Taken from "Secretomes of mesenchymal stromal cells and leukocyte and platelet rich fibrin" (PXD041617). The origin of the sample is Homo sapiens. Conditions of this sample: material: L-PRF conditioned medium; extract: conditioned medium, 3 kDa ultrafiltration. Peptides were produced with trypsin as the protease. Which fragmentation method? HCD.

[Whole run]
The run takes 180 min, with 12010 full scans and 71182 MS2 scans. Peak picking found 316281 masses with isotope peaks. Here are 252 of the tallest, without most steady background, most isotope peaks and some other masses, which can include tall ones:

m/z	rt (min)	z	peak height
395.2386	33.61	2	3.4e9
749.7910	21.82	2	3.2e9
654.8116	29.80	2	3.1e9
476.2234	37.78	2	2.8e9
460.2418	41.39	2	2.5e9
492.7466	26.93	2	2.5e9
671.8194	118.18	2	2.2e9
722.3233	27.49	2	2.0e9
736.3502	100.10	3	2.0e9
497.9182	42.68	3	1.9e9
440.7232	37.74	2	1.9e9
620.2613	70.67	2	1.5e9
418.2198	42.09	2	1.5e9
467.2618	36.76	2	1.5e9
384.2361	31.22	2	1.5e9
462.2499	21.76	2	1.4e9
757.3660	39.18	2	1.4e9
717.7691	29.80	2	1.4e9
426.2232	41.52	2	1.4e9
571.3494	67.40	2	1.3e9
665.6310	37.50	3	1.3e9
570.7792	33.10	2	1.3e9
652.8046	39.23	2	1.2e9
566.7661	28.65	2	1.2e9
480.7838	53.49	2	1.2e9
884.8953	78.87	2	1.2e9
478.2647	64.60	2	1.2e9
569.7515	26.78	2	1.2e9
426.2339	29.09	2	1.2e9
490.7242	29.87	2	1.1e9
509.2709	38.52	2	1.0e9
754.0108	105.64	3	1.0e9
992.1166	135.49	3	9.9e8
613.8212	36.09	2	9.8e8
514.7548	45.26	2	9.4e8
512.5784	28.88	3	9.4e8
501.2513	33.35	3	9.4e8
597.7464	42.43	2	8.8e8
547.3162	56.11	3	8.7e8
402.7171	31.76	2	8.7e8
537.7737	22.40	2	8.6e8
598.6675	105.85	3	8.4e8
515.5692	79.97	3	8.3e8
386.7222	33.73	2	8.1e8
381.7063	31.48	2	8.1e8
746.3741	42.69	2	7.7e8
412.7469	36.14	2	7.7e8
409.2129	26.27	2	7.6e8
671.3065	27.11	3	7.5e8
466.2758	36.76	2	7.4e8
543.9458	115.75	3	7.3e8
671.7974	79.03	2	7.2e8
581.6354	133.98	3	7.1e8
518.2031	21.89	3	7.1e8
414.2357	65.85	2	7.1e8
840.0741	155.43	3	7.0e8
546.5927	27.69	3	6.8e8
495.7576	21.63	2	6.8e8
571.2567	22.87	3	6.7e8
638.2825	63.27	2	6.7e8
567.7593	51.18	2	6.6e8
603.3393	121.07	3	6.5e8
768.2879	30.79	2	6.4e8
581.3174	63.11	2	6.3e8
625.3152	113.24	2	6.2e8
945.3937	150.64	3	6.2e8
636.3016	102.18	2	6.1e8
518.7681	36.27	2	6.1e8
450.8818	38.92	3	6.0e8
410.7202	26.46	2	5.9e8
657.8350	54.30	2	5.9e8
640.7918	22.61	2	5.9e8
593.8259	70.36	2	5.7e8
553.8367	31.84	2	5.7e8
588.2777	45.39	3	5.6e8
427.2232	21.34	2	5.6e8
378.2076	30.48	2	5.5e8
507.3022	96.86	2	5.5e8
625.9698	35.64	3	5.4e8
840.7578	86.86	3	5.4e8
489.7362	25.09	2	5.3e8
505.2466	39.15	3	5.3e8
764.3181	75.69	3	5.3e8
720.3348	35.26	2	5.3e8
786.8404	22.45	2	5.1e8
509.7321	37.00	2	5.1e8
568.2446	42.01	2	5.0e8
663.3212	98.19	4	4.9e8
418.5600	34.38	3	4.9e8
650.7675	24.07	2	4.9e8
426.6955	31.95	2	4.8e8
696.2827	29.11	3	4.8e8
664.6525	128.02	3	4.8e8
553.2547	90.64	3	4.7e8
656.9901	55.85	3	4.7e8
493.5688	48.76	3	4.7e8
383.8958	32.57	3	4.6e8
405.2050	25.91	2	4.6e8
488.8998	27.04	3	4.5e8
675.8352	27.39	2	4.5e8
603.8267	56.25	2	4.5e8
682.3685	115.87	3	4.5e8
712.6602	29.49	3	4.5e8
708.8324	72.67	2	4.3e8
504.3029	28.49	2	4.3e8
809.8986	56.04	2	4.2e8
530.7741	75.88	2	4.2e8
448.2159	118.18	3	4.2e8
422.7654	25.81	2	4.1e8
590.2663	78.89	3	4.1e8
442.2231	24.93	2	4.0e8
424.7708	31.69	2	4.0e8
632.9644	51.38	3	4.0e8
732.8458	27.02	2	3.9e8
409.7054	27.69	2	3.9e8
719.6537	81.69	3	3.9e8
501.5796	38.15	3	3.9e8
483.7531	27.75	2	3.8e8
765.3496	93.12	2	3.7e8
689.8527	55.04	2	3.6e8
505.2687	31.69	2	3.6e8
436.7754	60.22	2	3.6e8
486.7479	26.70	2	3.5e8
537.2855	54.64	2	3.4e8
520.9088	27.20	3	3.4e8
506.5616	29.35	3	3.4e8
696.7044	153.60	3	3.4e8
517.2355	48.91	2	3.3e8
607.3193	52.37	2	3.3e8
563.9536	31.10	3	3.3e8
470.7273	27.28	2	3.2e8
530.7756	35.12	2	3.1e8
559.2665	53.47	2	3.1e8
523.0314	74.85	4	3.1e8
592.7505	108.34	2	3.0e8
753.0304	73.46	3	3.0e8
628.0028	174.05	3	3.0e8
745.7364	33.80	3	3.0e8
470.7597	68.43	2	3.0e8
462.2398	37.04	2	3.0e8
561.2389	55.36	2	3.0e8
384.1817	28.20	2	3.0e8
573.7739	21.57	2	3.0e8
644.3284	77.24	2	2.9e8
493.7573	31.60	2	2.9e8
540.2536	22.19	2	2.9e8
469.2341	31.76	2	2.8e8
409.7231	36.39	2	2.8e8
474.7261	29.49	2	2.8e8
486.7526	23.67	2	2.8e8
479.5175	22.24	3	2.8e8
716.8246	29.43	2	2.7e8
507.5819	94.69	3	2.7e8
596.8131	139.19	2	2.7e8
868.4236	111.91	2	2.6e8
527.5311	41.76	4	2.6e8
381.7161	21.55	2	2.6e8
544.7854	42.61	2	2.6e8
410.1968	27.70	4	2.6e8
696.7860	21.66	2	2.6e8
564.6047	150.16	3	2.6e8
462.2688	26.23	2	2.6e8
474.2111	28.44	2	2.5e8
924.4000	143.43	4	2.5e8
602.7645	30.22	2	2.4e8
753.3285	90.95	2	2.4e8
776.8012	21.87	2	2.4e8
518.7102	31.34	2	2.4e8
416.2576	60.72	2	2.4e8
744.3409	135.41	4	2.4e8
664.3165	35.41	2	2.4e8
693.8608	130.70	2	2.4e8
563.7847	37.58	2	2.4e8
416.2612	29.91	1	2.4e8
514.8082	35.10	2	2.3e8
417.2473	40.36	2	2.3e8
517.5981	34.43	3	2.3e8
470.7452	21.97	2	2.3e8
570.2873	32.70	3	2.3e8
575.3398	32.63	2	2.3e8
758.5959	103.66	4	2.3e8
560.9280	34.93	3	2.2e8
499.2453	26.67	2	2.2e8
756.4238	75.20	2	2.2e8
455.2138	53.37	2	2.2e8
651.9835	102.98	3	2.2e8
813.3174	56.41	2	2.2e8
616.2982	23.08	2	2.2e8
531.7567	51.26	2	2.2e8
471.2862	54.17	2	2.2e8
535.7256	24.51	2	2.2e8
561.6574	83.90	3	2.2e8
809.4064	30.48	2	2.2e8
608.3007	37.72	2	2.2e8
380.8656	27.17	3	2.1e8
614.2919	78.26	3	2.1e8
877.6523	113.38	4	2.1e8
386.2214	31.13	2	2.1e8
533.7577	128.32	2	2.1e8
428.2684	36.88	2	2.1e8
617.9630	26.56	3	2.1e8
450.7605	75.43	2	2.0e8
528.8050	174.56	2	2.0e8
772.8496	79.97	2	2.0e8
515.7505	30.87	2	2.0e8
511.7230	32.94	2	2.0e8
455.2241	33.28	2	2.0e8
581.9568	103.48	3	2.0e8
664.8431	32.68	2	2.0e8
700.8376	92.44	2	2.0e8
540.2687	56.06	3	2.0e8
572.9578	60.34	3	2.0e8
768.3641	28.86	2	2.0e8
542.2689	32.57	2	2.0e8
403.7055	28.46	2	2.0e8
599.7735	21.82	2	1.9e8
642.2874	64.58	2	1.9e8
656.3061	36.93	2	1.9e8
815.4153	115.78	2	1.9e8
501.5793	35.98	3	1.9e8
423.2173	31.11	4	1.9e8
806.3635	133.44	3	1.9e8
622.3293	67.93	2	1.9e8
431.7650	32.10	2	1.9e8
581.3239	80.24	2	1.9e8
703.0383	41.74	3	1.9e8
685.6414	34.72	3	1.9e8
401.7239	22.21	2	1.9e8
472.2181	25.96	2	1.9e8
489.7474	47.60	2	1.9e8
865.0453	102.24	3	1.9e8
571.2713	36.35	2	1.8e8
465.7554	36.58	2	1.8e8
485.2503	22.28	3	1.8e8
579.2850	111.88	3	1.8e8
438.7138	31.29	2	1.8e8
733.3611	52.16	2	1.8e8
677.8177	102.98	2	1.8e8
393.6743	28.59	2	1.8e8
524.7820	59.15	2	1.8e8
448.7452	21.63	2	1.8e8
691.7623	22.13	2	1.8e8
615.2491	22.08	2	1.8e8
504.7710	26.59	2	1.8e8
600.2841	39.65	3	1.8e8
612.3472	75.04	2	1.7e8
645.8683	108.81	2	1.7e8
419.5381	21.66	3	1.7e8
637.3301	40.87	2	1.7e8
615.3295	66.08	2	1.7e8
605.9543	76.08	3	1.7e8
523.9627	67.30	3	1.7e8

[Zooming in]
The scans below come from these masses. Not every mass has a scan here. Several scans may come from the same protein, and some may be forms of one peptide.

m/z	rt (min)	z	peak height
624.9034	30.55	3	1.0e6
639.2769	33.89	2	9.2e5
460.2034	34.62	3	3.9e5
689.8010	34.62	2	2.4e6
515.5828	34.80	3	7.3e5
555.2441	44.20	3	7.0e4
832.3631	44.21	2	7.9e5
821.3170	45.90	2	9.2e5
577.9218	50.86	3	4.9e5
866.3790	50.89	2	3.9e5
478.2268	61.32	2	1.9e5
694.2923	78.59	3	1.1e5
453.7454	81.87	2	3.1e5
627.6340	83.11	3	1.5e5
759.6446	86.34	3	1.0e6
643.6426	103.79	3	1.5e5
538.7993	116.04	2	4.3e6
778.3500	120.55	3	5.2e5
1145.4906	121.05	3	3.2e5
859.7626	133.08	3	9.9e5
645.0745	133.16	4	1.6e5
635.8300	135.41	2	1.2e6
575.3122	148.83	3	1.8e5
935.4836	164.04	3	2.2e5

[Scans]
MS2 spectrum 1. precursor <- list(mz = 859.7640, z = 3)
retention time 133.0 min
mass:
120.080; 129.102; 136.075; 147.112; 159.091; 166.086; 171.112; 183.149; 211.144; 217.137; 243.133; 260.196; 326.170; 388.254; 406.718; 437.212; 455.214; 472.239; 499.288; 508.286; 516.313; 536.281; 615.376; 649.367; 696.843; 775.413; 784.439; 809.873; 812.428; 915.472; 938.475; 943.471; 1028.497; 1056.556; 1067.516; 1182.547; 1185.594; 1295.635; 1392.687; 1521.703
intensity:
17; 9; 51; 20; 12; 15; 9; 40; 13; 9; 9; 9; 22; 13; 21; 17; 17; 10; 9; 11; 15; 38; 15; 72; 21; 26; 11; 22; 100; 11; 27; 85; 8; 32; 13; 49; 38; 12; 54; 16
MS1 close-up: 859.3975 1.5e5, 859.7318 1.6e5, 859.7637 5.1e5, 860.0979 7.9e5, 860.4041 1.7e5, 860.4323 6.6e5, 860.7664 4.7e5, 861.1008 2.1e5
Peaks accounted for:
- 129.10: y1-H2O
- 136.08: immonium Y
- 147.11: y1
- 171.11: internal GL
- 183.15: internal PI-CO
- 211.14: internal PI
- 243.13: internal LE
- 260.20: y2
- 326.17: internal PID
- 388.25: y3
- 406.72: b7 2+
- 437.21: b4
- 455.21: internal EPID
- 472.24: b8 2+
- 499.29: y4-NH3
- 508.29: a5
- 516.31: y4
- 536.28: b5
- 615.38: y5
- 649.37: b6
- 696.84: y11 2+
- 775.41: y6
- 812.43: b7
- 915.47: a8
- 938.48: y7
- 943.47: b8
- 1056.56: b9
- 1067.52: y8
- 1182.55: y9
- 1185.59: b10
- 1295.64: y10
- 1392.69: y11
Possible peptides:
1) HGLEVIYMIEPIDEYC[+57.0215]VQQLK (99%)
Source protein: Heat shock protein HSP 90-alpha (HSP90AA1, P07900)

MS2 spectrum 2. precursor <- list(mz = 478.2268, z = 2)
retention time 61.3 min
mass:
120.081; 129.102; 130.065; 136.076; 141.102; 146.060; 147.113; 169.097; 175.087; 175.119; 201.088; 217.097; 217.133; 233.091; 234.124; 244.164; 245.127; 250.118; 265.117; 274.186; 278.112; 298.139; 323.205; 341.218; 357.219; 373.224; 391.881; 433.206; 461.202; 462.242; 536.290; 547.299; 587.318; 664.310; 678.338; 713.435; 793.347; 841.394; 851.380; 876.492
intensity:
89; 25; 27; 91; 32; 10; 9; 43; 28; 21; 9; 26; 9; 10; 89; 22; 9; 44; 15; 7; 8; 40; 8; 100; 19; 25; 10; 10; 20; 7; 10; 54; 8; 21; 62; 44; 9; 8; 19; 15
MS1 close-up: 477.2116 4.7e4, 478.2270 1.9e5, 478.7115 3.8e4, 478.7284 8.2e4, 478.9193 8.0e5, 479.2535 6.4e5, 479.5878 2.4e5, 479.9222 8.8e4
Peaks accounted for:
- 136.08: immonium Y
- 175.12: y1
- 250.12: a2
- 274.19: y2
- 278.11: b2
- 547.30: y4
- 678.34: y5
- 841.39: y6
Possible peptides:
1) NYMSWVR (98%)
Source protein: Immunoglobulin heavy variable 3-53 (IGHV3-53, P01767) (or a close relative)

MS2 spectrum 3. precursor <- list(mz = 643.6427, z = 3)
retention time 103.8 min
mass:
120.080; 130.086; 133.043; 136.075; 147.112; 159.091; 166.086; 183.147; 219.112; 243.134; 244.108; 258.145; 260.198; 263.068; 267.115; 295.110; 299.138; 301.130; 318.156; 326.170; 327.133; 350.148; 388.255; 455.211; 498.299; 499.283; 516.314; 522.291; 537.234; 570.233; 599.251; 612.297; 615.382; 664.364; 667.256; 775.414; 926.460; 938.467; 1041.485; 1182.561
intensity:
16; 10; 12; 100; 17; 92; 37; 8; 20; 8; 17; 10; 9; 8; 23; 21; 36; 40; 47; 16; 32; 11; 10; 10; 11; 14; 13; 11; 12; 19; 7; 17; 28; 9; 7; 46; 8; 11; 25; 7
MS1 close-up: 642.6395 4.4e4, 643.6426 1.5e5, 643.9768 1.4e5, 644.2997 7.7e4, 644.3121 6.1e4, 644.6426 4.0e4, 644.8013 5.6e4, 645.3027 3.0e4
Compared with scan 1, the neutral mass is about 648.36 Da lighter. The peaks in common include that scan's y1, y2, y3, y4, y5, y6, y7 and y9. Shifted by that mass: that scan's b8 to 295.11 (b2 here), b10 to 537.23 (b4 here).
Peaks accounted for:
- 130.09: y1-NH3
- 133.04: immonium C(cam)
- 136.08: immonium Y
- 147.11: y1
- 260.20: y2
- 267.12: a2
- 295.11: b2
- 326.17: internal PID
- 388.26: y3
- 455.21: internal EPID
- 498.30: y4-H2O
- 499.28: y4-NH3
- 516.31: y4
- 537.23: b4
- 615.38: y5
- 775.41: y6
- 938.47: y7
- 1182.56: y9
Possible peptides:
1) YMIEPIDEYC[+57.0215]VQQLK (99%)
Source protein: Heat shock protein HSP 90-alpha (HSP90AA1, P07900)

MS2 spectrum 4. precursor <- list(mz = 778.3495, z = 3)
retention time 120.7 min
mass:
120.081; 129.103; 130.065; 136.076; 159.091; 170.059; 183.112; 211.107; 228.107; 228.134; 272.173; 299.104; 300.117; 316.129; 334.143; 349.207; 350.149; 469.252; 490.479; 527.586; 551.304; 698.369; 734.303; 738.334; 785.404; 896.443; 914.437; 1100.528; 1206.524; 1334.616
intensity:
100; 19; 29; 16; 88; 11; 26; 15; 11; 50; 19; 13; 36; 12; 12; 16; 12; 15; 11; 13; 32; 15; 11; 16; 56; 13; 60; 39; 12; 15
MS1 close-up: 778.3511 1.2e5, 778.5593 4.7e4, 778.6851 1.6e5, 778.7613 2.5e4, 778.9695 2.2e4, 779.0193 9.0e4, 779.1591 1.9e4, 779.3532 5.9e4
Peaks accounted for:
- 120.08: immonium F
- 129.10: y1-H2O
- 159.09: immonium W
- 211.11: b2-NH3
- 228.13: b2
- 300.12: internal PSD
- 316.13: internal WE
- 349.21: y3
- 551.30: y5
- 698.37: y6
- 738.33: b7
- 785.40: y7
- 896.44: y8-H2O
- 914.44: y8
- 1100.53: y9
- 1334.62: y11
Possible peptides:
1) LNPSDPNTC[+57.0215]SFWESFTTTTK (90%)
Source protein: Platelet endothelial aggregation receptor 1 (PEAR1, Q5VY43)

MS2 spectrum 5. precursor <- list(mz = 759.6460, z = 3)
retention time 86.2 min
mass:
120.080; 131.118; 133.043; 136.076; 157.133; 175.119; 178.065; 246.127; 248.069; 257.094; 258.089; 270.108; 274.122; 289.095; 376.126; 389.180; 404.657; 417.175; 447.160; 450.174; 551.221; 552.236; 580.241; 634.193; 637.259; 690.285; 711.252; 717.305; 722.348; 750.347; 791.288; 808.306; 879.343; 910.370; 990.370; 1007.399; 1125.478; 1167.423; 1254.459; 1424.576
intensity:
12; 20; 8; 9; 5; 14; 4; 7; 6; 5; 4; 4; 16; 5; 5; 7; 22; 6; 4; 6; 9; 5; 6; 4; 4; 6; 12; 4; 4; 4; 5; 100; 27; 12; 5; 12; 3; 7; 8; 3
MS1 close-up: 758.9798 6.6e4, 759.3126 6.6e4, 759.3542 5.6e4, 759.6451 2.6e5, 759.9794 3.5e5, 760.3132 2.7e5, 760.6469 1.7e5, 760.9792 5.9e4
Peaks accounted for:
- 120.08: immonium F
- 133.04: immonium C(cam)
- 136.08: immonium Y
- 175.12: y1
- 246.13: a2
- 248.07: internal SC[+57.0215]
- 258.09: internal C[+57.0215]P
- 270.11: internal PDG
- 274.12: b2
- 289.10: internal C[+57.0215]Q
- 376.13: internal SC[+57.0215]Q
- 404.66: y6 2+
- 417.18: internal PDGF
- 447.16: internal SC[+57.0215]QA
- 450.17: y3
- 551.22: y4
- 580.24: internal PDGFY
- 634.19: internal PC[+57.0215]TC[+57.0215]D
- 637.26: internal PDGFYG
- 690.29: b6
- 711.25: y5
- 791.29: y6-NH3
- 808.31: y6
- 879.34: y7
- 910.37: b8
- 990.37: y8-NH3
- 1007.40: y8
- 1167.42: y9
- 1254.46: y10
- 1424.58: y12
Possible peptides:
1) LC[+57.0215]PDGFYGLSC[+57.0215]QAPC[+57.0215]TC[+57.0215]DR (99%)
Source protein: Platelet endothelial aggregation receptor 1 (PEAR1, Q5VY43)

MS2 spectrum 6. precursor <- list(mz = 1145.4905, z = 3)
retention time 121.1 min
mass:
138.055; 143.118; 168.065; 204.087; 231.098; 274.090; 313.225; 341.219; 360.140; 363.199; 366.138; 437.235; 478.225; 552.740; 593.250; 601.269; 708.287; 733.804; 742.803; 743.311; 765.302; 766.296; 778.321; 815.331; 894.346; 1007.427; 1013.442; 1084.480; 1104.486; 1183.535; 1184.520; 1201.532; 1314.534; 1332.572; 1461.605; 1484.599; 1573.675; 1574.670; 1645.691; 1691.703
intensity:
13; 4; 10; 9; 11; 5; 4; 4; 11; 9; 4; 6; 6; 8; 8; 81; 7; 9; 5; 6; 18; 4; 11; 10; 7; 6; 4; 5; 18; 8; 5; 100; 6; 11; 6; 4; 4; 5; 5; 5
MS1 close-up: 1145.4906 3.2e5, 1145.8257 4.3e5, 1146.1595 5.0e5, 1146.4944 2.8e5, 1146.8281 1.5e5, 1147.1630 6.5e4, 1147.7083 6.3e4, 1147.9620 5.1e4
Peaks accounted for:
- 143.12: a2
- 231.10: internal TE
- 313.23: a4
- 341.22: b4
- 360.14: internal TEE
- 363.20: y3
- 478.23: y4
- 552.74: y10 2+
- 593.25: y5
- 601.27: y11 2+
- 765.30: y7
- 894.35: y8
- 1007.43: y9
- 1013.44: b10
- 1084.48: b11
- 1104.49: y10
- 1201.53: y11
- 1314.53: b13
- 1332.57: y12
- 1461.61: y13
- 1484.60: b15-H2O
- 1691.70: y15
Possible peptides:
1) GLGIDEDDPTADDTSAAVTEEMPPLEGDDDTSR (99%)
Source protein: Heat shock protein HSP 90-alpha (HSP90AA1, P07900)

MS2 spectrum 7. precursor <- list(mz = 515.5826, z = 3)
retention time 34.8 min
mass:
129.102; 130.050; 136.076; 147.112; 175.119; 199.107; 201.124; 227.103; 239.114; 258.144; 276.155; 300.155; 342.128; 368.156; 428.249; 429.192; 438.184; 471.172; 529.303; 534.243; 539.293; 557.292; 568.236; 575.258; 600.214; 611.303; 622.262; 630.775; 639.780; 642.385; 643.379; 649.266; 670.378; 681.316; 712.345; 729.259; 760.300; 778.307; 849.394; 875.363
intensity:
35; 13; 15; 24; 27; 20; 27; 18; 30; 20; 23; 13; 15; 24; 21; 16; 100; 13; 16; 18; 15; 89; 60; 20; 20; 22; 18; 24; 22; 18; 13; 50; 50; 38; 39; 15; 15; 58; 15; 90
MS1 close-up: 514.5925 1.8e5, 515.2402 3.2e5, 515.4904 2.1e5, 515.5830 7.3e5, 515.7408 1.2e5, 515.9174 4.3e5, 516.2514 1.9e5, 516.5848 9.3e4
Peaks accounted for:
- 129.10: y1-H2O
- 147.11: y1
- 199.11: internal PE-CO
- 227.10: internal PE
- 258.14: b2
- 276.16: y2
- 300.16: internal EGL
- 342.13: internal PED
- 428.25: b4
- 438.18: y7 2+
- 471.17: internal PEDE
- 534.24: y4
- 557.29: b5
- 600.21: internal PEDEE
- 642.39: a6
- 649.27: y5
- 670.38: b6
- 729.26: internal PEDEEE
- 760.30: y6-H2O
- 778.31: y6
- 875.36: y7
Possible peptides:
1) KEGLELPEDEEEK (99%)
Source protein: Heat shock protein HSP 90-alpha (HSP90AA1, P07900) (or a close relative)

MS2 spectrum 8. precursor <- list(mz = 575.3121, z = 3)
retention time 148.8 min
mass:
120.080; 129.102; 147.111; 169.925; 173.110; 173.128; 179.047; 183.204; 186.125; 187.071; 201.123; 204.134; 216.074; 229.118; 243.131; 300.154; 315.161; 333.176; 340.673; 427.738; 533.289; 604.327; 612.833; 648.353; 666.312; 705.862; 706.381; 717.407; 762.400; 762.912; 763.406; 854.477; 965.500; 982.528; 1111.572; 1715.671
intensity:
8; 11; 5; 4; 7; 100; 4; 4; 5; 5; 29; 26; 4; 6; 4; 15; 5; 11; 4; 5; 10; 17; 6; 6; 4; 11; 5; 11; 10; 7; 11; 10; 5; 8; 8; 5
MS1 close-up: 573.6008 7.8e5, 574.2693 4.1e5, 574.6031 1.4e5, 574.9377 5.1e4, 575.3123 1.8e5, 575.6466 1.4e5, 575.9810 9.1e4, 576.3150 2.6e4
Peaks accounted for:
- 129.10: y1-H2O
- 147.11: y1
- 173.13: a2
- 186.13: y2-H2O
- 187.07: internal DA
- 201.12: b2
- 204.13: y2
- 229.12: internal LD
- 243.13: internal LE
- 300.15: internal LDA
- 315.16: y3-H2O
- 333.18: y3
- 427.74: y8 2+
- 533.29: y5
- 604.33: y6
- 612.83: y11 2+
- 648.35: y12 2+
- 705.86: y13 2+
- 717.41: y7
- 762.40: y14 2+
- 854.48: y8
- 965.50: y9-NH3
- 982.53: y9
- 1111.57: y10
Possible peptides:
1) SLLDALEQHLASLEGK (99%)
Source protein: Phosphatidylinositol-binding clathrin assembly protein (PICALM, Q13492)

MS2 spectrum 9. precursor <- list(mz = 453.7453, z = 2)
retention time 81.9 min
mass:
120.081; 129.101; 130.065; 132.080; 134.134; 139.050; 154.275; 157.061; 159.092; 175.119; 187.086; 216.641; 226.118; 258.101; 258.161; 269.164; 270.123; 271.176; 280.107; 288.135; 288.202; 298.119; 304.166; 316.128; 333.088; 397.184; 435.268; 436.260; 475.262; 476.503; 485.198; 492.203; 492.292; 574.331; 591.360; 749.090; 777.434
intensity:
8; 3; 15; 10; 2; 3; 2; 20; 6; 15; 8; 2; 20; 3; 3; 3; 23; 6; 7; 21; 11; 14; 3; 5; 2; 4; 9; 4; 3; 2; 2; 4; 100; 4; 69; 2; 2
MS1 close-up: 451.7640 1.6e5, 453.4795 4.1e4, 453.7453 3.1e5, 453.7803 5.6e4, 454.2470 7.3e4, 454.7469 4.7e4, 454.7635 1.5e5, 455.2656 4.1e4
Peaks accounted for:
- 120.08: immonium F
- 159.09: immonium W
- 175.12: y1
- 271.18: y2-NH3
- 288.14: a2
- 288.20: y2
- 298.12: b2-H2O
- 304.17: internal VGF
- 316.13: b2
- 397.18: b3-H2O
- 435.27: y3
- 475.26: y4-NH3
- 492.29: y4
- 574.33: y5-NH3
- 591.36: y5
- 777.43: y6
Possible peptides:
1) EWVGFIR (99%)
Source protein: Immunoglobulin heavy variable 3-49 (IGHV3-49, A0A0A0MS15)

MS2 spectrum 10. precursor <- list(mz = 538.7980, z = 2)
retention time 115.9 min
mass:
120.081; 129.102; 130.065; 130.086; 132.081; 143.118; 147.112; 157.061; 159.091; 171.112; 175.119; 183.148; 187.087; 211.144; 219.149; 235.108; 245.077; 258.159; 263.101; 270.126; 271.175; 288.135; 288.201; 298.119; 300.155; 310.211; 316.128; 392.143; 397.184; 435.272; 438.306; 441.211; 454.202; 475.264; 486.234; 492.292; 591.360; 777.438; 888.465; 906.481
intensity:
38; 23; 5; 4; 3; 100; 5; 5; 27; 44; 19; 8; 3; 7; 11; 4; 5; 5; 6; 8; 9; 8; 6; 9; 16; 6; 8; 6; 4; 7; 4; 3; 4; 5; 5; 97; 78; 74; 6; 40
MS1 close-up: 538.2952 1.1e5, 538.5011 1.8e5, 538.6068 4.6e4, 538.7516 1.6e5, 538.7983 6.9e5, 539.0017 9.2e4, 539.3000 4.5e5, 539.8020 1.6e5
Relative to scan 9, the neutral mass is about 170.11 Da heavier. Recurring here: that scan's y1, y2, y3, y4, y5 and y6. Shifted by that mass: scan 9's b2 to 486.23 (b4 here).
Peaks accounted for:
- 120.08: immonium F
- 143.12: a2
- 159.09: immonium W
- 171.11: b2
- 175.12: y1
- 271.18: y2-NH3
- 288.14: internal EW-CO
- 288.20: y2
- 298.12: internal EW-H2O
- 300.16: b3
- 316.13: internal EW
- 435.27: y3
- 475.26: y4-NH3
- 486.23: b4
- 492.29: y4
- 591.36: y5
- 777.44: y6
- 888.47: y7-H2O
- 906.48: y7
Possible peptides:
1) GLEWVGFIR (99%)
Source protein: Immunoglobulin heavy variable 3-49 (IGHV3-49, A0A0A0MS15)

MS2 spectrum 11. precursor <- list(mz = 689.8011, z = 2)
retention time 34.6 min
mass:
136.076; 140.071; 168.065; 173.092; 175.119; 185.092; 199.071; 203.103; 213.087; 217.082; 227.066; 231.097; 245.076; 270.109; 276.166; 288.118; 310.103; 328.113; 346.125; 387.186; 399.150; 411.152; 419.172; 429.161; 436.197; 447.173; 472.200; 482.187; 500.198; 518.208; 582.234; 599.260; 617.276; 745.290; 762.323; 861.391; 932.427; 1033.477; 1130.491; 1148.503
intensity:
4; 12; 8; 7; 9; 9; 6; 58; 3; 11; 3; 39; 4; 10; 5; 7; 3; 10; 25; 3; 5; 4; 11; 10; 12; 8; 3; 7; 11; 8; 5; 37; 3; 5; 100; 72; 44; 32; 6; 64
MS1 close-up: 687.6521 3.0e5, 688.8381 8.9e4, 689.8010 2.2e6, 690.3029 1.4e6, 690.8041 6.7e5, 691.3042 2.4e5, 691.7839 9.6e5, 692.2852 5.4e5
Peaks accounted for:
- 136.08: immonium Y
- 173.09: internal TA
- 175.12: y1
- 199.07: internal DT-H2O
- 203.10: a2
- 213.09: b2-H2O
- 217.08: internal DT
- 227.07: internal ED-H2O
- 231.10: b2
- 245.08: internal ED
- 270.11: internal DTA-H2O
- 276.17: y2
- 288.12: internal DTA
- 328.11: b3-H2O
- 346.13: b3
- 387.19: internal DTAV
- 419.17: y3-NH3
- 429.16: b4-H2O
- 436.20: y3
- 447.17: b4
- 500.20: b5-H2O
- 518.21: b5
- 582.23: y4-NH3
- 599.26: y4
- 617.28: b6
- 745.29: y5-NH3
- 762.32: y5
- 861.39: y6
- 932.43: y7
- 1033.48: y8
- 1130.49: y9-H2O
- 1148.50: y9
Possible peptides:
1) TEDTAVYYC[+57.0215]TR (99%)
Source protein: Immunoglobulin heavy variable 3-49 (IGHV3-49, A0A0A0MS15) (or a close relative)

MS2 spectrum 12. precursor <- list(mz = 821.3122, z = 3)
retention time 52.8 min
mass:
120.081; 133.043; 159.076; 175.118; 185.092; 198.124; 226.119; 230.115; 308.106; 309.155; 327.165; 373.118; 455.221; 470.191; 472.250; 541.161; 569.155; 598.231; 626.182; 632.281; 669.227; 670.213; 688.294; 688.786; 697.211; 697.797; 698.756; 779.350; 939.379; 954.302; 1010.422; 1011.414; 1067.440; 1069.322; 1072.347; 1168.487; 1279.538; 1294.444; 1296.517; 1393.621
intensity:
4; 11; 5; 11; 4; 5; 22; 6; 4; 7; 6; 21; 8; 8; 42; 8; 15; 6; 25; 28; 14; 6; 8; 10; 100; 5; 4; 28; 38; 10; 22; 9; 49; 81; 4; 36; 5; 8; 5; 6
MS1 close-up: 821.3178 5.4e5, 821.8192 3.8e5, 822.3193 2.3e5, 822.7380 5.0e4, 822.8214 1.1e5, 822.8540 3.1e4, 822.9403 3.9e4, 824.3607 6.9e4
Peaks accounted for:
- 120.08: immonium F
- 133.04: a1
- 159.08: internal TG
- 175.12: y1
- 198.12: internal PQ-CO
- 226.12: internal PQ
- 230.12: internal QT
- 308.11: internal C[+57.0215]F
- 309.16: internal PQT-H2O
- 327.17: internal PQT
- 373.12: internal PC[+57.0215]D
- 455.22: y4-NH3
- 470.19: y7 2+
- 472.25: y4
- 541.16: a4
- 569.16: b4
- 598.23: internal PC[+57.0215]DPQ
- 626.18: b5
- 632.28: y5
- 669.23: a6
- 688.29: y12-H2O 2+
- 688.79: y12-NH3 2+
- 697.21: b6
- 779.35: y6
- 939.38: y7
- 954.30: b8
- 1010.42: y8
- 1067.44: y9
- 1069.32: b9
- 1168.49: y10
- 1279.54: y11-NH3
- 1294.44: b11
- 1393.62: y12
Possible peptides:
1) C[+57.0215]Q[-17.0265]C[+57.0215]HGAPC[+57.0215]DPQTGAC[+57.0215]FC[+57.0215]PAER (75%)
Source protein: Platelet endothelial aggregation receptor 1 (PEAR1, Q5VY43), if the peptide is right

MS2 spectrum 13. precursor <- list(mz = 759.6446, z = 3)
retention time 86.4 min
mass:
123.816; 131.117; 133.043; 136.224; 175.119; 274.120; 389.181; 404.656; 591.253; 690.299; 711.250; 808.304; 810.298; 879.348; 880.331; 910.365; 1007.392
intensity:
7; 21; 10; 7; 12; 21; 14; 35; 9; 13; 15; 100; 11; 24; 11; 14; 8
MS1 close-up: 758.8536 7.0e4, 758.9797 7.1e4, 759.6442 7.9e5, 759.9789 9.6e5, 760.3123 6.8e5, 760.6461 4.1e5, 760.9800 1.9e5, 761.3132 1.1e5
Same precursor as scan 5 and at about the same time. Recurring here: that scan's b6, b8, y1, y5, y6, y6 2+, y7 and y8.
Peaks accounted for:
- 133.04: immonium C(cam)
- 175.12: y1
- 274.12: b2
- 404.66: y6 2+
- 690.30: b6
- 711.25: y5
- 808.30: y6
- 879.35: y7
- 910.37: b8
- 1007.39: y8
Possible peptides:
1) LC[+57.0215]PDGFYGLSC[+57.0215]QAPC[+57.0215]TC[+57.0215]DR (90%)
Source protein: Platelet endothelial aggregation receptor 1 (PEAR1, Q5VY43)

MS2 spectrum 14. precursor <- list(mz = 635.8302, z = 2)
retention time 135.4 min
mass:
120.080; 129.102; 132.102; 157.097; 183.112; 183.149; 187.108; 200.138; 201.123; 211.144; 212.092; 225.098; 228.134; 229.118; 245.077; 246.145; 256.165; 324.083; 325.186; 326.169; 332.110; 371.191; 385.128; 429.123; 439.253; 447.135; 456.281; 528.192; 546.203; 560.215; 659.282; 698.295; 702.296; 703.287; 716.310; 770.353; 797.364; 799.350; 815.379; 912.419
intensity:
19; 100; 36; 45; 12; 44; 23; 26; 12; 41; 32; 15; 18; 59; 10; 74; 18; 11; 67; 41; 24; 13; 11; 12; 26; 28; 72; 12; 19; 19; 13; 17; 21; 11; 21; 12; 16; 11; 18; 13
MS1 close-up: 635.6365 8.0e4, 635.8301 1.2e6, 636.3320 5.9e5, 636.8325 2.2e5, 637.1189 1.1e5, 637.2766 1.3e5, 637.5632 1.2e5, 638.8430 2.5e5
Peaks accounted for:
- 129.10: a2
- 132.10: y1
- 157.10: b2
- 183.15: internal LP-CO
- 211.14: internal LP
- 228.13: y2-H2O
- 229.12: y2-NH3
- 245.08: internal ED
- 246.15: y2
- 256.17: b3
- 325.19: internal PLN
- 326.17: internal DLP
- 332.11: internal DSE
- 371.19: b4
- 439.25: y4-NH3
- 447.14: internal DSED
- 456.28: y4
- 702.30: b7
- 797.36: b8-H2O
- 815.38: b8
- 912.42: b9
Possible peptides:
1) GVVDSEDLPLNI (99%)
Source protein: Heat shock protein HSP 90-alpha (HSP90AA1, P07900) (or a close relative)

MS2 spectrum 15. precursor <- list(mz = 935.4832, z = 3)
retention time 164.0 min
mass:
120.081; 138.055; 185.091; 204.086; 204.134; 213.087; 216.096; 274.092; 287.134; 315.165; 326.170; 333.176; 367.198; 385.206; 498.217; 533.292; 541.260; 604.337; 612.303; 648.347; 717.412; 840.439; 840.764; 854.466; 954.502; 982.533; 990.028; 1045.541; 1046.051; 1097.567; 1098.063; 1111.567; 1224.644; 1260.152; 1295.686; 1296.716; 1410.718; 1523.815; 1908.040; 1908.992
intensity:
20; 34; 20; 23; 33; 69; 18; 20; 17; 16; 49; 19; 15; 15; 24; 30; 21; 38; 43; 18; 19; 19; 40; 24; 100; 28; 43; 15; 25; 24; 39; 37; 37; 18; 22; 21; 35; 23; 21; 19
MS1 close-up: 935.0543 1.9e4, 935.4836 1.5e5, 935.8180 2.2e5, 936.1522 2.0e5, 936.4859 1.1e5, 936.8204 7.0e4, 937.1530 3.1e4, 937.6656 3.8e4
Against scan 8, the neutral mass is about 1080.51 Da heavier. Shared peaks include scan 8's y3, y5, y6, y7, y8, y9, y10 and y12 2+.
Peaks accounted for:
- 185.09: internal PS
- 204.13: y2
- 213.09: internal PD
- 216.10: internal SQ
- 287.13: internal SQA
- 315.17: y3-H2O
- 326.17: internal DIP
- 333.18: y3
- 385.21: internal PSSL
- 498.22: b5
- 533.29: y5
- 541.26: internal PDLSQ
- 604.34: y6
- 648.35: y12 2+
- 717.41: y7
- 840.44: y24 3+
- 854.47: y8
- 954.50: y18 2+
- 982.53: y9
- 990.03: y19 2+
- 1045.54: y20-NH3 2+
- 1046.05: y20-NH3 2+ iso1
- 1097.57: y21 2+
- 1098.06: y21 2+ iso1
- 1111.57: y10
- 1224.64: y11
- 1260.15: y24 2+
- 1295.69: y12
- 1410.72: y13
- 1523.82: y14
- 1908.04: y18
Possible peptides:
1) GDIPDLSQAPSSLLDALEQHLASLEGK (99%)
Source protein: Phosphatidylinositol-binding clathrin assembly protein (PICALM, Q13492)

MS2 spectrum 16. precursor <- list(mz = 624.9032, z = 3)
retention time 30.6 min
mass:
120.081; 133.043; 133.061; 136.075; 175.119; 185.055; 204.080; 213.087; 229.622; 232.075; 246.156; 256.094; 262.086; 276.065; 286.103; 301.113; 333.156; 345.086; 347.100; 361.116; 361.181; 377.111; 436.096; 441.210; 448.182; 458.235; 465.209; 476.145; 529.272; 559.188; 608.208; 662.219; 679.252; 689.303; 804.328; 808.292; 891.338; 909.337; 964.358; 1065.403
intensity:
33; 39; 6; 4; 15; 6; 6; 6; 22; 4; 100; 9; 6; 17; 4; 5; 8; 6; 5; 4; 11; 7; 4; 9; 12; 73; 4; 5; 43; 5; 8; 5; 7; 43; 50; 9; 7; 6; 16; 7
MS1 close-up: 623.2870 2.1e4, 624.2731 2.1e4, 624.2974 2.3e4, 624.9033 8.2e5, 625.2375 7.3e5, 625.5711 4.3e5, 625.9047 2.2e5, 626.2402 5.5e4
Peaks accounted for:
- 120.08: immonium F
- 133.04: immonium C(cam)
- 175.12: y1
- 204.08: internal C[+57.0215]A-CO
- 213.09: internal PD
- 229.62: y4 2+
- 232.08: internal C[+57.0215]A
- 246.16: y2
- 262.09: internal TC[+57.0215]
- 276.07: internal DC[+57.0215]
- 301.11: internal GQD
- 333.16: b3
- 347.10: internal DC[+57.0215]A
- 361.12: internal C[+57.0215]AE
- 361.18: y3
- 377.11: internal TC[+57.0215]D
- 436.10: internal C[+57.0215]DC[+57.0215]
- 441.21: y4-NH3
- 448.18: b4
- 458.24: y4
- 476.15: internal DC[+57.0215]AE
- 529.27: y5
- 608.21: b5
- 662.22: b6-NH3
- 679.25: b6
- 689.30: y6
- 804.33: y7
- 808.29: b7
- 891.34: b8-H2O
- 909.34: b8
- 964.36: y8
- 1065.40: y9
Possible peptides:
1) FGQDC[+57.0215]AETC[+57.0215]DC[+57.0215]APDAR (99%)
Source protein: Platelet endothelial aggregation receptor 1 (PEAR1, Q5VY43)

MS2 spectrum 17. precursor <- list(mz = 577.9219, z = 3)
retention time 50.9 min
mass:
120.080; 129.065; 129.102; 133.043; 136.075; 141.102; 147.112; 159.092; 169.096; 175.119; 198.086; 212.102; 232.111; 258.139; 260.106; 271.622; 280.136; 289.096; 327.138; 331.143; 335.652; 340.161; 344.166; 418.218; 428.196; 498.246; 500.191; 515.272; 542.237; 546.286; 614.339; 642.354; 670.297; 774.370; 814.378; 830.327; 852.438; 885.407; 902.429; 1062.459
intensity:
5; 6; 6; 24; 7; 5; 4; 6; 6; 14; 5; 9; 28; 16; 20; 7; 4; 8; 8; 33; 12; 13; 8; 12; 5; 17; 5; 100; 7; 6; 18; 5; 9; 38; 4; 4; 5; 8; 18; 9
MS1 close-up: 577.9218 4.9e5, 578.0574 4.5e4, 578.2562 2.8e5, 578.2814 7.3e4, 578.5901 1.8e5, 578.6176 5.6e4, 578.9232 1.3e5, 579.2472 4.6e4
Peaks accounted for:
- 133.04: a1
- 141.10: internal AP-CO
- 159.09: immonium W
- 169.10: internal AP
- 175.12: y1
- 212.10: internal PN
- 232.11: a2
- 258.14: y4 2+
- 260.11: b2
- 289.10: internal QC[+57.0215]
- 331.14: b3
- 340.16: internal PNQ
- 418.22: y3
- 428.20: b4
- 498.25: y4-NH3
- 500.19: internal PNQC[+57.0215]
- 515.27: y4
- 542.24: b5
- 614.34: y5
- 670.30: b6
- 774.37: y6
- 830.33: b7
- 885.41: y7-NH3
- 902.43: y7
- 1062.46: y8
Possible peptides:
1) C[+57.0215]VAPNQC[+57.0215]QC[+57.0215]VPGWR (99%)
Source protein: Platelet endothelial aggregation receptor 1 (PEAR1, Q5VY43)

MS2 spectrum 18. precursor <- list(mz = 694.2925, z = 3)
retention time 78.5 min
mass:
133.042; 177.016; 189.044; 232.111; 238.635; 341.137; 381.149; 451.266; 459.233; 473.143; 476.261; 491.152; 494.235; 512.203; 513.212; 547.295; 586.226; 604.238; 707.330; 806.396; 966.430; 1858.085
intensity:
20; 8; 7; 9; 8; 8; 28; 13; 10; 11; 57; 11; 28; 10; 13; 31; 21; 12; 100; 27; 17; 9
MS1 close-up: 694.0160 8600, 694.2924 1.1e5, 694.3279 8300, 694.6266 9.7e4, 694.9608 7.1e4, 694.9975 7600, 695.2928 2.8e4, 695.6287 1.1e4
Peaks accounted for:
- 133.04: immonium C(cam)
- 238.64: y4 2+
- 459.23: y4-NH3
- 473.14: b5-H2O
- 476.26: y4
- 491.15: b5
- 547.30: y5
- 586.23: b6-H2O
- 604.24: b6
- 707.33: y6
- 806.40: y7
- 966.43: y8
Possible peptides:
1) N[+0.9840]GGTC[+57.0215]LPENGNC[+57.0215]VC[+57.0215]APGFR (90%)
Source protein: Platelet endothelial aggregation receptor 1 (PEAR1, Q5VY43)

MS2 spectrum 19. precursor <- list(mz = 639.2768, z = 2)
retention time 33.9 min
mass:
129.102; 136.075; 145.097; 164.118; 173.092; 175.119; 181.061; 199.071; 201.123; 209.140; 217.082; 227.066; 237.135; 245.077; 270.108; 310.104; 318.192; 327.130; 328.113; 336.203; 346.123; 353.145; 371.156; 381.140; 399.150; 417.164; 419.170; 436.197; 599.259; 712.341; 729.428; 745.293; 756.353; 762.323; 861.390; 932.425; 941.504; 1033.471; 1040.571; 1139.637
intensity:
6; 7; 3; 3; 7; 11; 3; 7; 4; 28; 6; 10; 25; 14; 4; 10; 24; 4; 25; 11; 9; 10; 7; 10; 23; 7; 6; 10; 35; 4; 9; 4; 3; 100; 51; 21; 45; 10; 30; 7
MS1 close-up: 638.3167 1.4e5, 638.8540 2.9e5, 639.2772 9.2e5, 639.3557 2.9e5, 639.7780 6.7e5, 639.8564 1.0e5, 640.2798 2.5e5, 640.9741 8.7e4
Relative to scan 11, this peptide measures about 101.05 Da lighter. Shared peaks include scan 11's y1, y3, y4, y5, y6, y7 and y8. Shifted by that mass: scan 11's b3 to 245.08 (b2 here), b4 to 346.12 (b3 here), b5 to 417.16 (b4 here).
Peaks accounted for:
- 136.08: immonium Y
- 145.10: internal TA-CO
- 173.09: internal TA
- 175.12: y1
- 217.08: a2
- 227.07: b2-H2O
- 245.08: b2
- 327.13: internal YY
- 328.11: b3-H2O
- 346.12: b3
- 399.15: b4-H2O
- 417.16: b4
- 419.17: y3-NH3
- 436.20: y3
- 599.26: y4
- 745.29: y5-NH3
- 762.32: y5
- 861.39: y6
- 932.43: y7
- 1033.47: y8
Possible peptides:
1) EDTAVYYC[+57.0215]TR (99%)
Source protein: Immunoglobulin heavy variable 3-49 (IGHV3-49, A0A0A0MS15) (or a close relative)

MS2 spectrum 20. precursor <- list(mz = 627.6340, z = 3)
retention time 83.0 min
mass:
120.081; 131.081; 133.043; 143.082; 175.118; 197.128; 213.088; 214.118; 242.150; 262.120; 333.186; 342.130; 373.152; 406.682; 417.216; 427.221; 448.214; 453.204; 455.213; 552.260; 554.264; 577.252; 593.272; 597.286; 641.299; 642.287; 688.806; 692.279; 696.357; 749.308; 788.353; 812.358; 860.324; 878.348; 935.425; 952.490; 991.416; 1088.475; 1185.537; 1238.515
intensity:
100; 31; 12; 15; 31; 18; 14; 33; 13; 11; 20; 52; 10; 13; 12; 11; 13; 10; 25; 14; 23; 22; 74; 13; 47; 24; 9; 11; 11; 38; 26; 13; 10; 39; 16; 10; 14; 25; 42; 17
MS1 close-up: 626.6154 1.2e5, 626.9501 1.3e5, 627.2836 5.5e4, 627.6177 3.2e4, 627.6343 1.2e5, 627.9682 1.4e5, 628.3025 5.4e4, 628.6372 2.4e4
Peaks accounted for:
- 143.08: b2
- 175.12: y1
- 197.13: internal VP
- 213.09: internal PD
- 242.15: b3
- 333.19: y3
- 342.13: internal PDE
- 448.21: y4
- 455.21: internal PDEI
- 577.25: y5
- 593.27: y11 2+
- 641.30: y12-NH3 2+
- 692.28: y6
- 696.36: b7
- 749.31: y7
- 860.32: y8-H2O
- 878.35: y8
- 991.42: y9
- 1088.48: y10
- 1185.54: y11
Possible peptides:
1) AAVPDEIPPLEGDEDASR (99%)
Source protein: Heat shock protein HSP 90-beta (HSP90AB1, P08238)

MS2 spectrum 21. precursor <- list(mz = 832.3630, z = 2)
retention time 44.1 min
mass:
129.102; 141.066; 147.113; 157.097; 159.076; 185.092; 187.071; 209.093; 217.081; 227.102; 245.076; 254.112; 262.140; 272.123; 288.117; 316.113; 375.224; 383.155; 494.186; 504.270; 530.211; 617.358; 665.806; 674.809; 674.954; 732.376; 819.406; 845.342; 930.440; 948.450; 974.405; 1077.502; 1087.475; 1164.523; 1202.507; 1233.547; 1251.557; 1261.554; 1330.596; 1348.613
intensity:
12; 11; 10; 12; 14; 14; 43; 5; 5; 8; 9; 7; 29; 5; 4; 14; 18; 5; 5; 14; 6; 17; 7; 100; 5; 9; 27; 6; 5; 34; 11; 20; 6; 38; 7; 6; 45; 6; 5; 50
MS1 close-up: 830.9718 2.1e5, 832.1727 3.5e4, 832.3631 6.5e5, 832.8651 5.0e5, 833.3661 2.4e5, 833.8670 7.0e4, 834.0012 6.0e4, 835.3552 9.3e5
Peaks accounted for:
- 129.10: y1-H2O
- 147.11: y1
- 157.10: internal PS-CO
- 159.08: a2
- 185.09: internal PS
- 187.07: b2
- 209.09: internal EP-H2O
- 217.08: internal SE
- 227.10: internal EP
- 245.08: internal DE
- 254.11: internal PSS-H2O
- 262.14: y2
- 272.12: internal PSS
- 288.12: a3
- 316.11: b3
- 375.22: y3
- 504.27: y4
- 530.21: internal PSSEE
- 617.36: y5
- 665.81: y12-H2O 2+
- 674.81: y12 2+
- 732.38: y6
- 819.41: y7
- 930.44: y8-H2O
- 948.45: y8
- 1077.50: y9
- 1164.52: y10
- 1233.55: y11-H2O
- 1251.56: y11
- 1330.60: y12-H2O
- 1348.61: y12
Possible peptides:
1) ADEPSSEESDLEIDK (99%)
Source protein: Hsc70-interacting protein (ST13, P50502) (or a close relative)

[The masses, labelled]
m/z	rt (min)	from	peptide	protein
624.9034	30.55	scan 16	FGQDC[+57.0215]AETC[+57.0215]DC[+57.0215]APDAR	PEAR1
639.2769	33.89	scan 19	EDTAVYYC[+57.0215]TR	IGHV3-49 (or a close relative)
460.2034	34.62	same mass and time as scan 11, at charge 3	TEDTAVYYC[+57.0215]TR	IGHV3-49 (or a close relative)
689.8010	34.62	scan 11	TEDTAVYYC[+57.0215]TR	IGHV3-49 (or a close relative)
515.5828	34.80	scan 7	KEGLELPEDEEEK	HSP90AA1 (or a close relative)
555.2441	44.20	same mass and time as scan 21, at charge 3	ADEPSSEESDLEIDK	ST13 (or a close relative)
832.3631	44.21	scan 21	ADEPSSEESDLEIDK	ST13 (or a close relative)
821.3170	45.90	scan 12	C[+57.0215]Q[-17.0265]C[+57.0215]HGAPC[+57.0215]DPQTGAC[+57.0215]FC[+57.0215]PAER (uncertain)	PEAR1, if the peptide is right
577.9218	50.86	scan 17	C[+57.0215]VAPNQC[+57.0215]QC[+57.0215]VPGWR	PEAR1
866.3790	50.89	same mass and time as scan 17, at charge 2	C[+57.0215]VAPNQC[+57.0215]QC[+57.0215]VPGWR	PEAR1
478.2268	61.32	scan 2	NYMSWVR	IGHV3-53 (or a close relative)
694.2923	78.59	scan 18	N[+0.9840]GGTC[+57.0215]LPENGNC[+57.0215]VC[+57.0215]APGFR	PEAR1
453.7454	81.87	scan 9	EWVGFIR	IGHV3-49
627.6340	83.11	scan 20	AAVPDEIPPLEGDEDASR	HSP90AB1
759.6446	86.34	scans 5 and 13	LC[+57.0215]PDGFYGLSC[+57.0215]QAPC[+57.0215]TC[+57.0215]DR	PEAR1
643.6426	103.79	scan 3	YMIEPIDEYC[+57.0215]VQQLK	HSP90AA1
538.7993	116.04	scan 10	GLEWVGFIR	IGHV3-49
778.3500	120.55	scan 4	LNPSDPNTC[+57.0215]SFWESFTTTTK	PEAR1
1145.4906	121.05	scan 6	GLGIDEDDPTADDTSAAVTEEMPPLEGDDDTSR	HSP90AA1
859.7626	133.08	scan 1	HGLEVIYMIEPIDEYC[+57.0215]VQQLK	HSP90AA1
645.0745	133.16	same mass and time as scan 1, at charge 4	HGLEVIYMIEPIDEYC[+57.0215]VQQLK	HSP90AA1
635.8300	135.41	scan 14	GVVDSEDLPLNI	HSP90AA1 (or a close relative)
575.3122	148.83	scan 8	SLLDALEQHLASLEGK	PICALM
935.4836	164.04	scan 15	GDIPDLSQAPSSLLDALEQHLASLEGK	PICALM

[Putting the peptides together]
- Scans 1, 3, 6, 7 and 14: 5 peptides of Heat shock protein HSP 90-alpha (HSP90AA1, P07900). These scans cover residues 387-398, 514-534, 546-558 and 695-727 of its 732 residues. 2 of the peptides could also come from a close relative.
- Scans 4, 5, 13, 16, 17 and 18: 5 peptides of Platelet endothelial aggregation receptor 1 (PEAR1, Q5VY43). These scans cover residues 21-40, 114-127, 311-326, 349-367 and 584-602 of its 1037 residues. Scan 12 may belong here too.
- Scans 8 and 15: 2 peptides of Phosphatidylinositol-binding clathrin assembly protein (PICALM, Q13492). These scans cover residues 262-288 of its 652 residues.
- Scans 9, 10, 11 and 19: 4 peptides of Immunoglobulin heavy variable 3-49 (IGHV3-49, A0A0A0MS15). These scans cover residues 63-71 and 109-119 of its 119 residues. 2 of the peptides could also come from a close relative.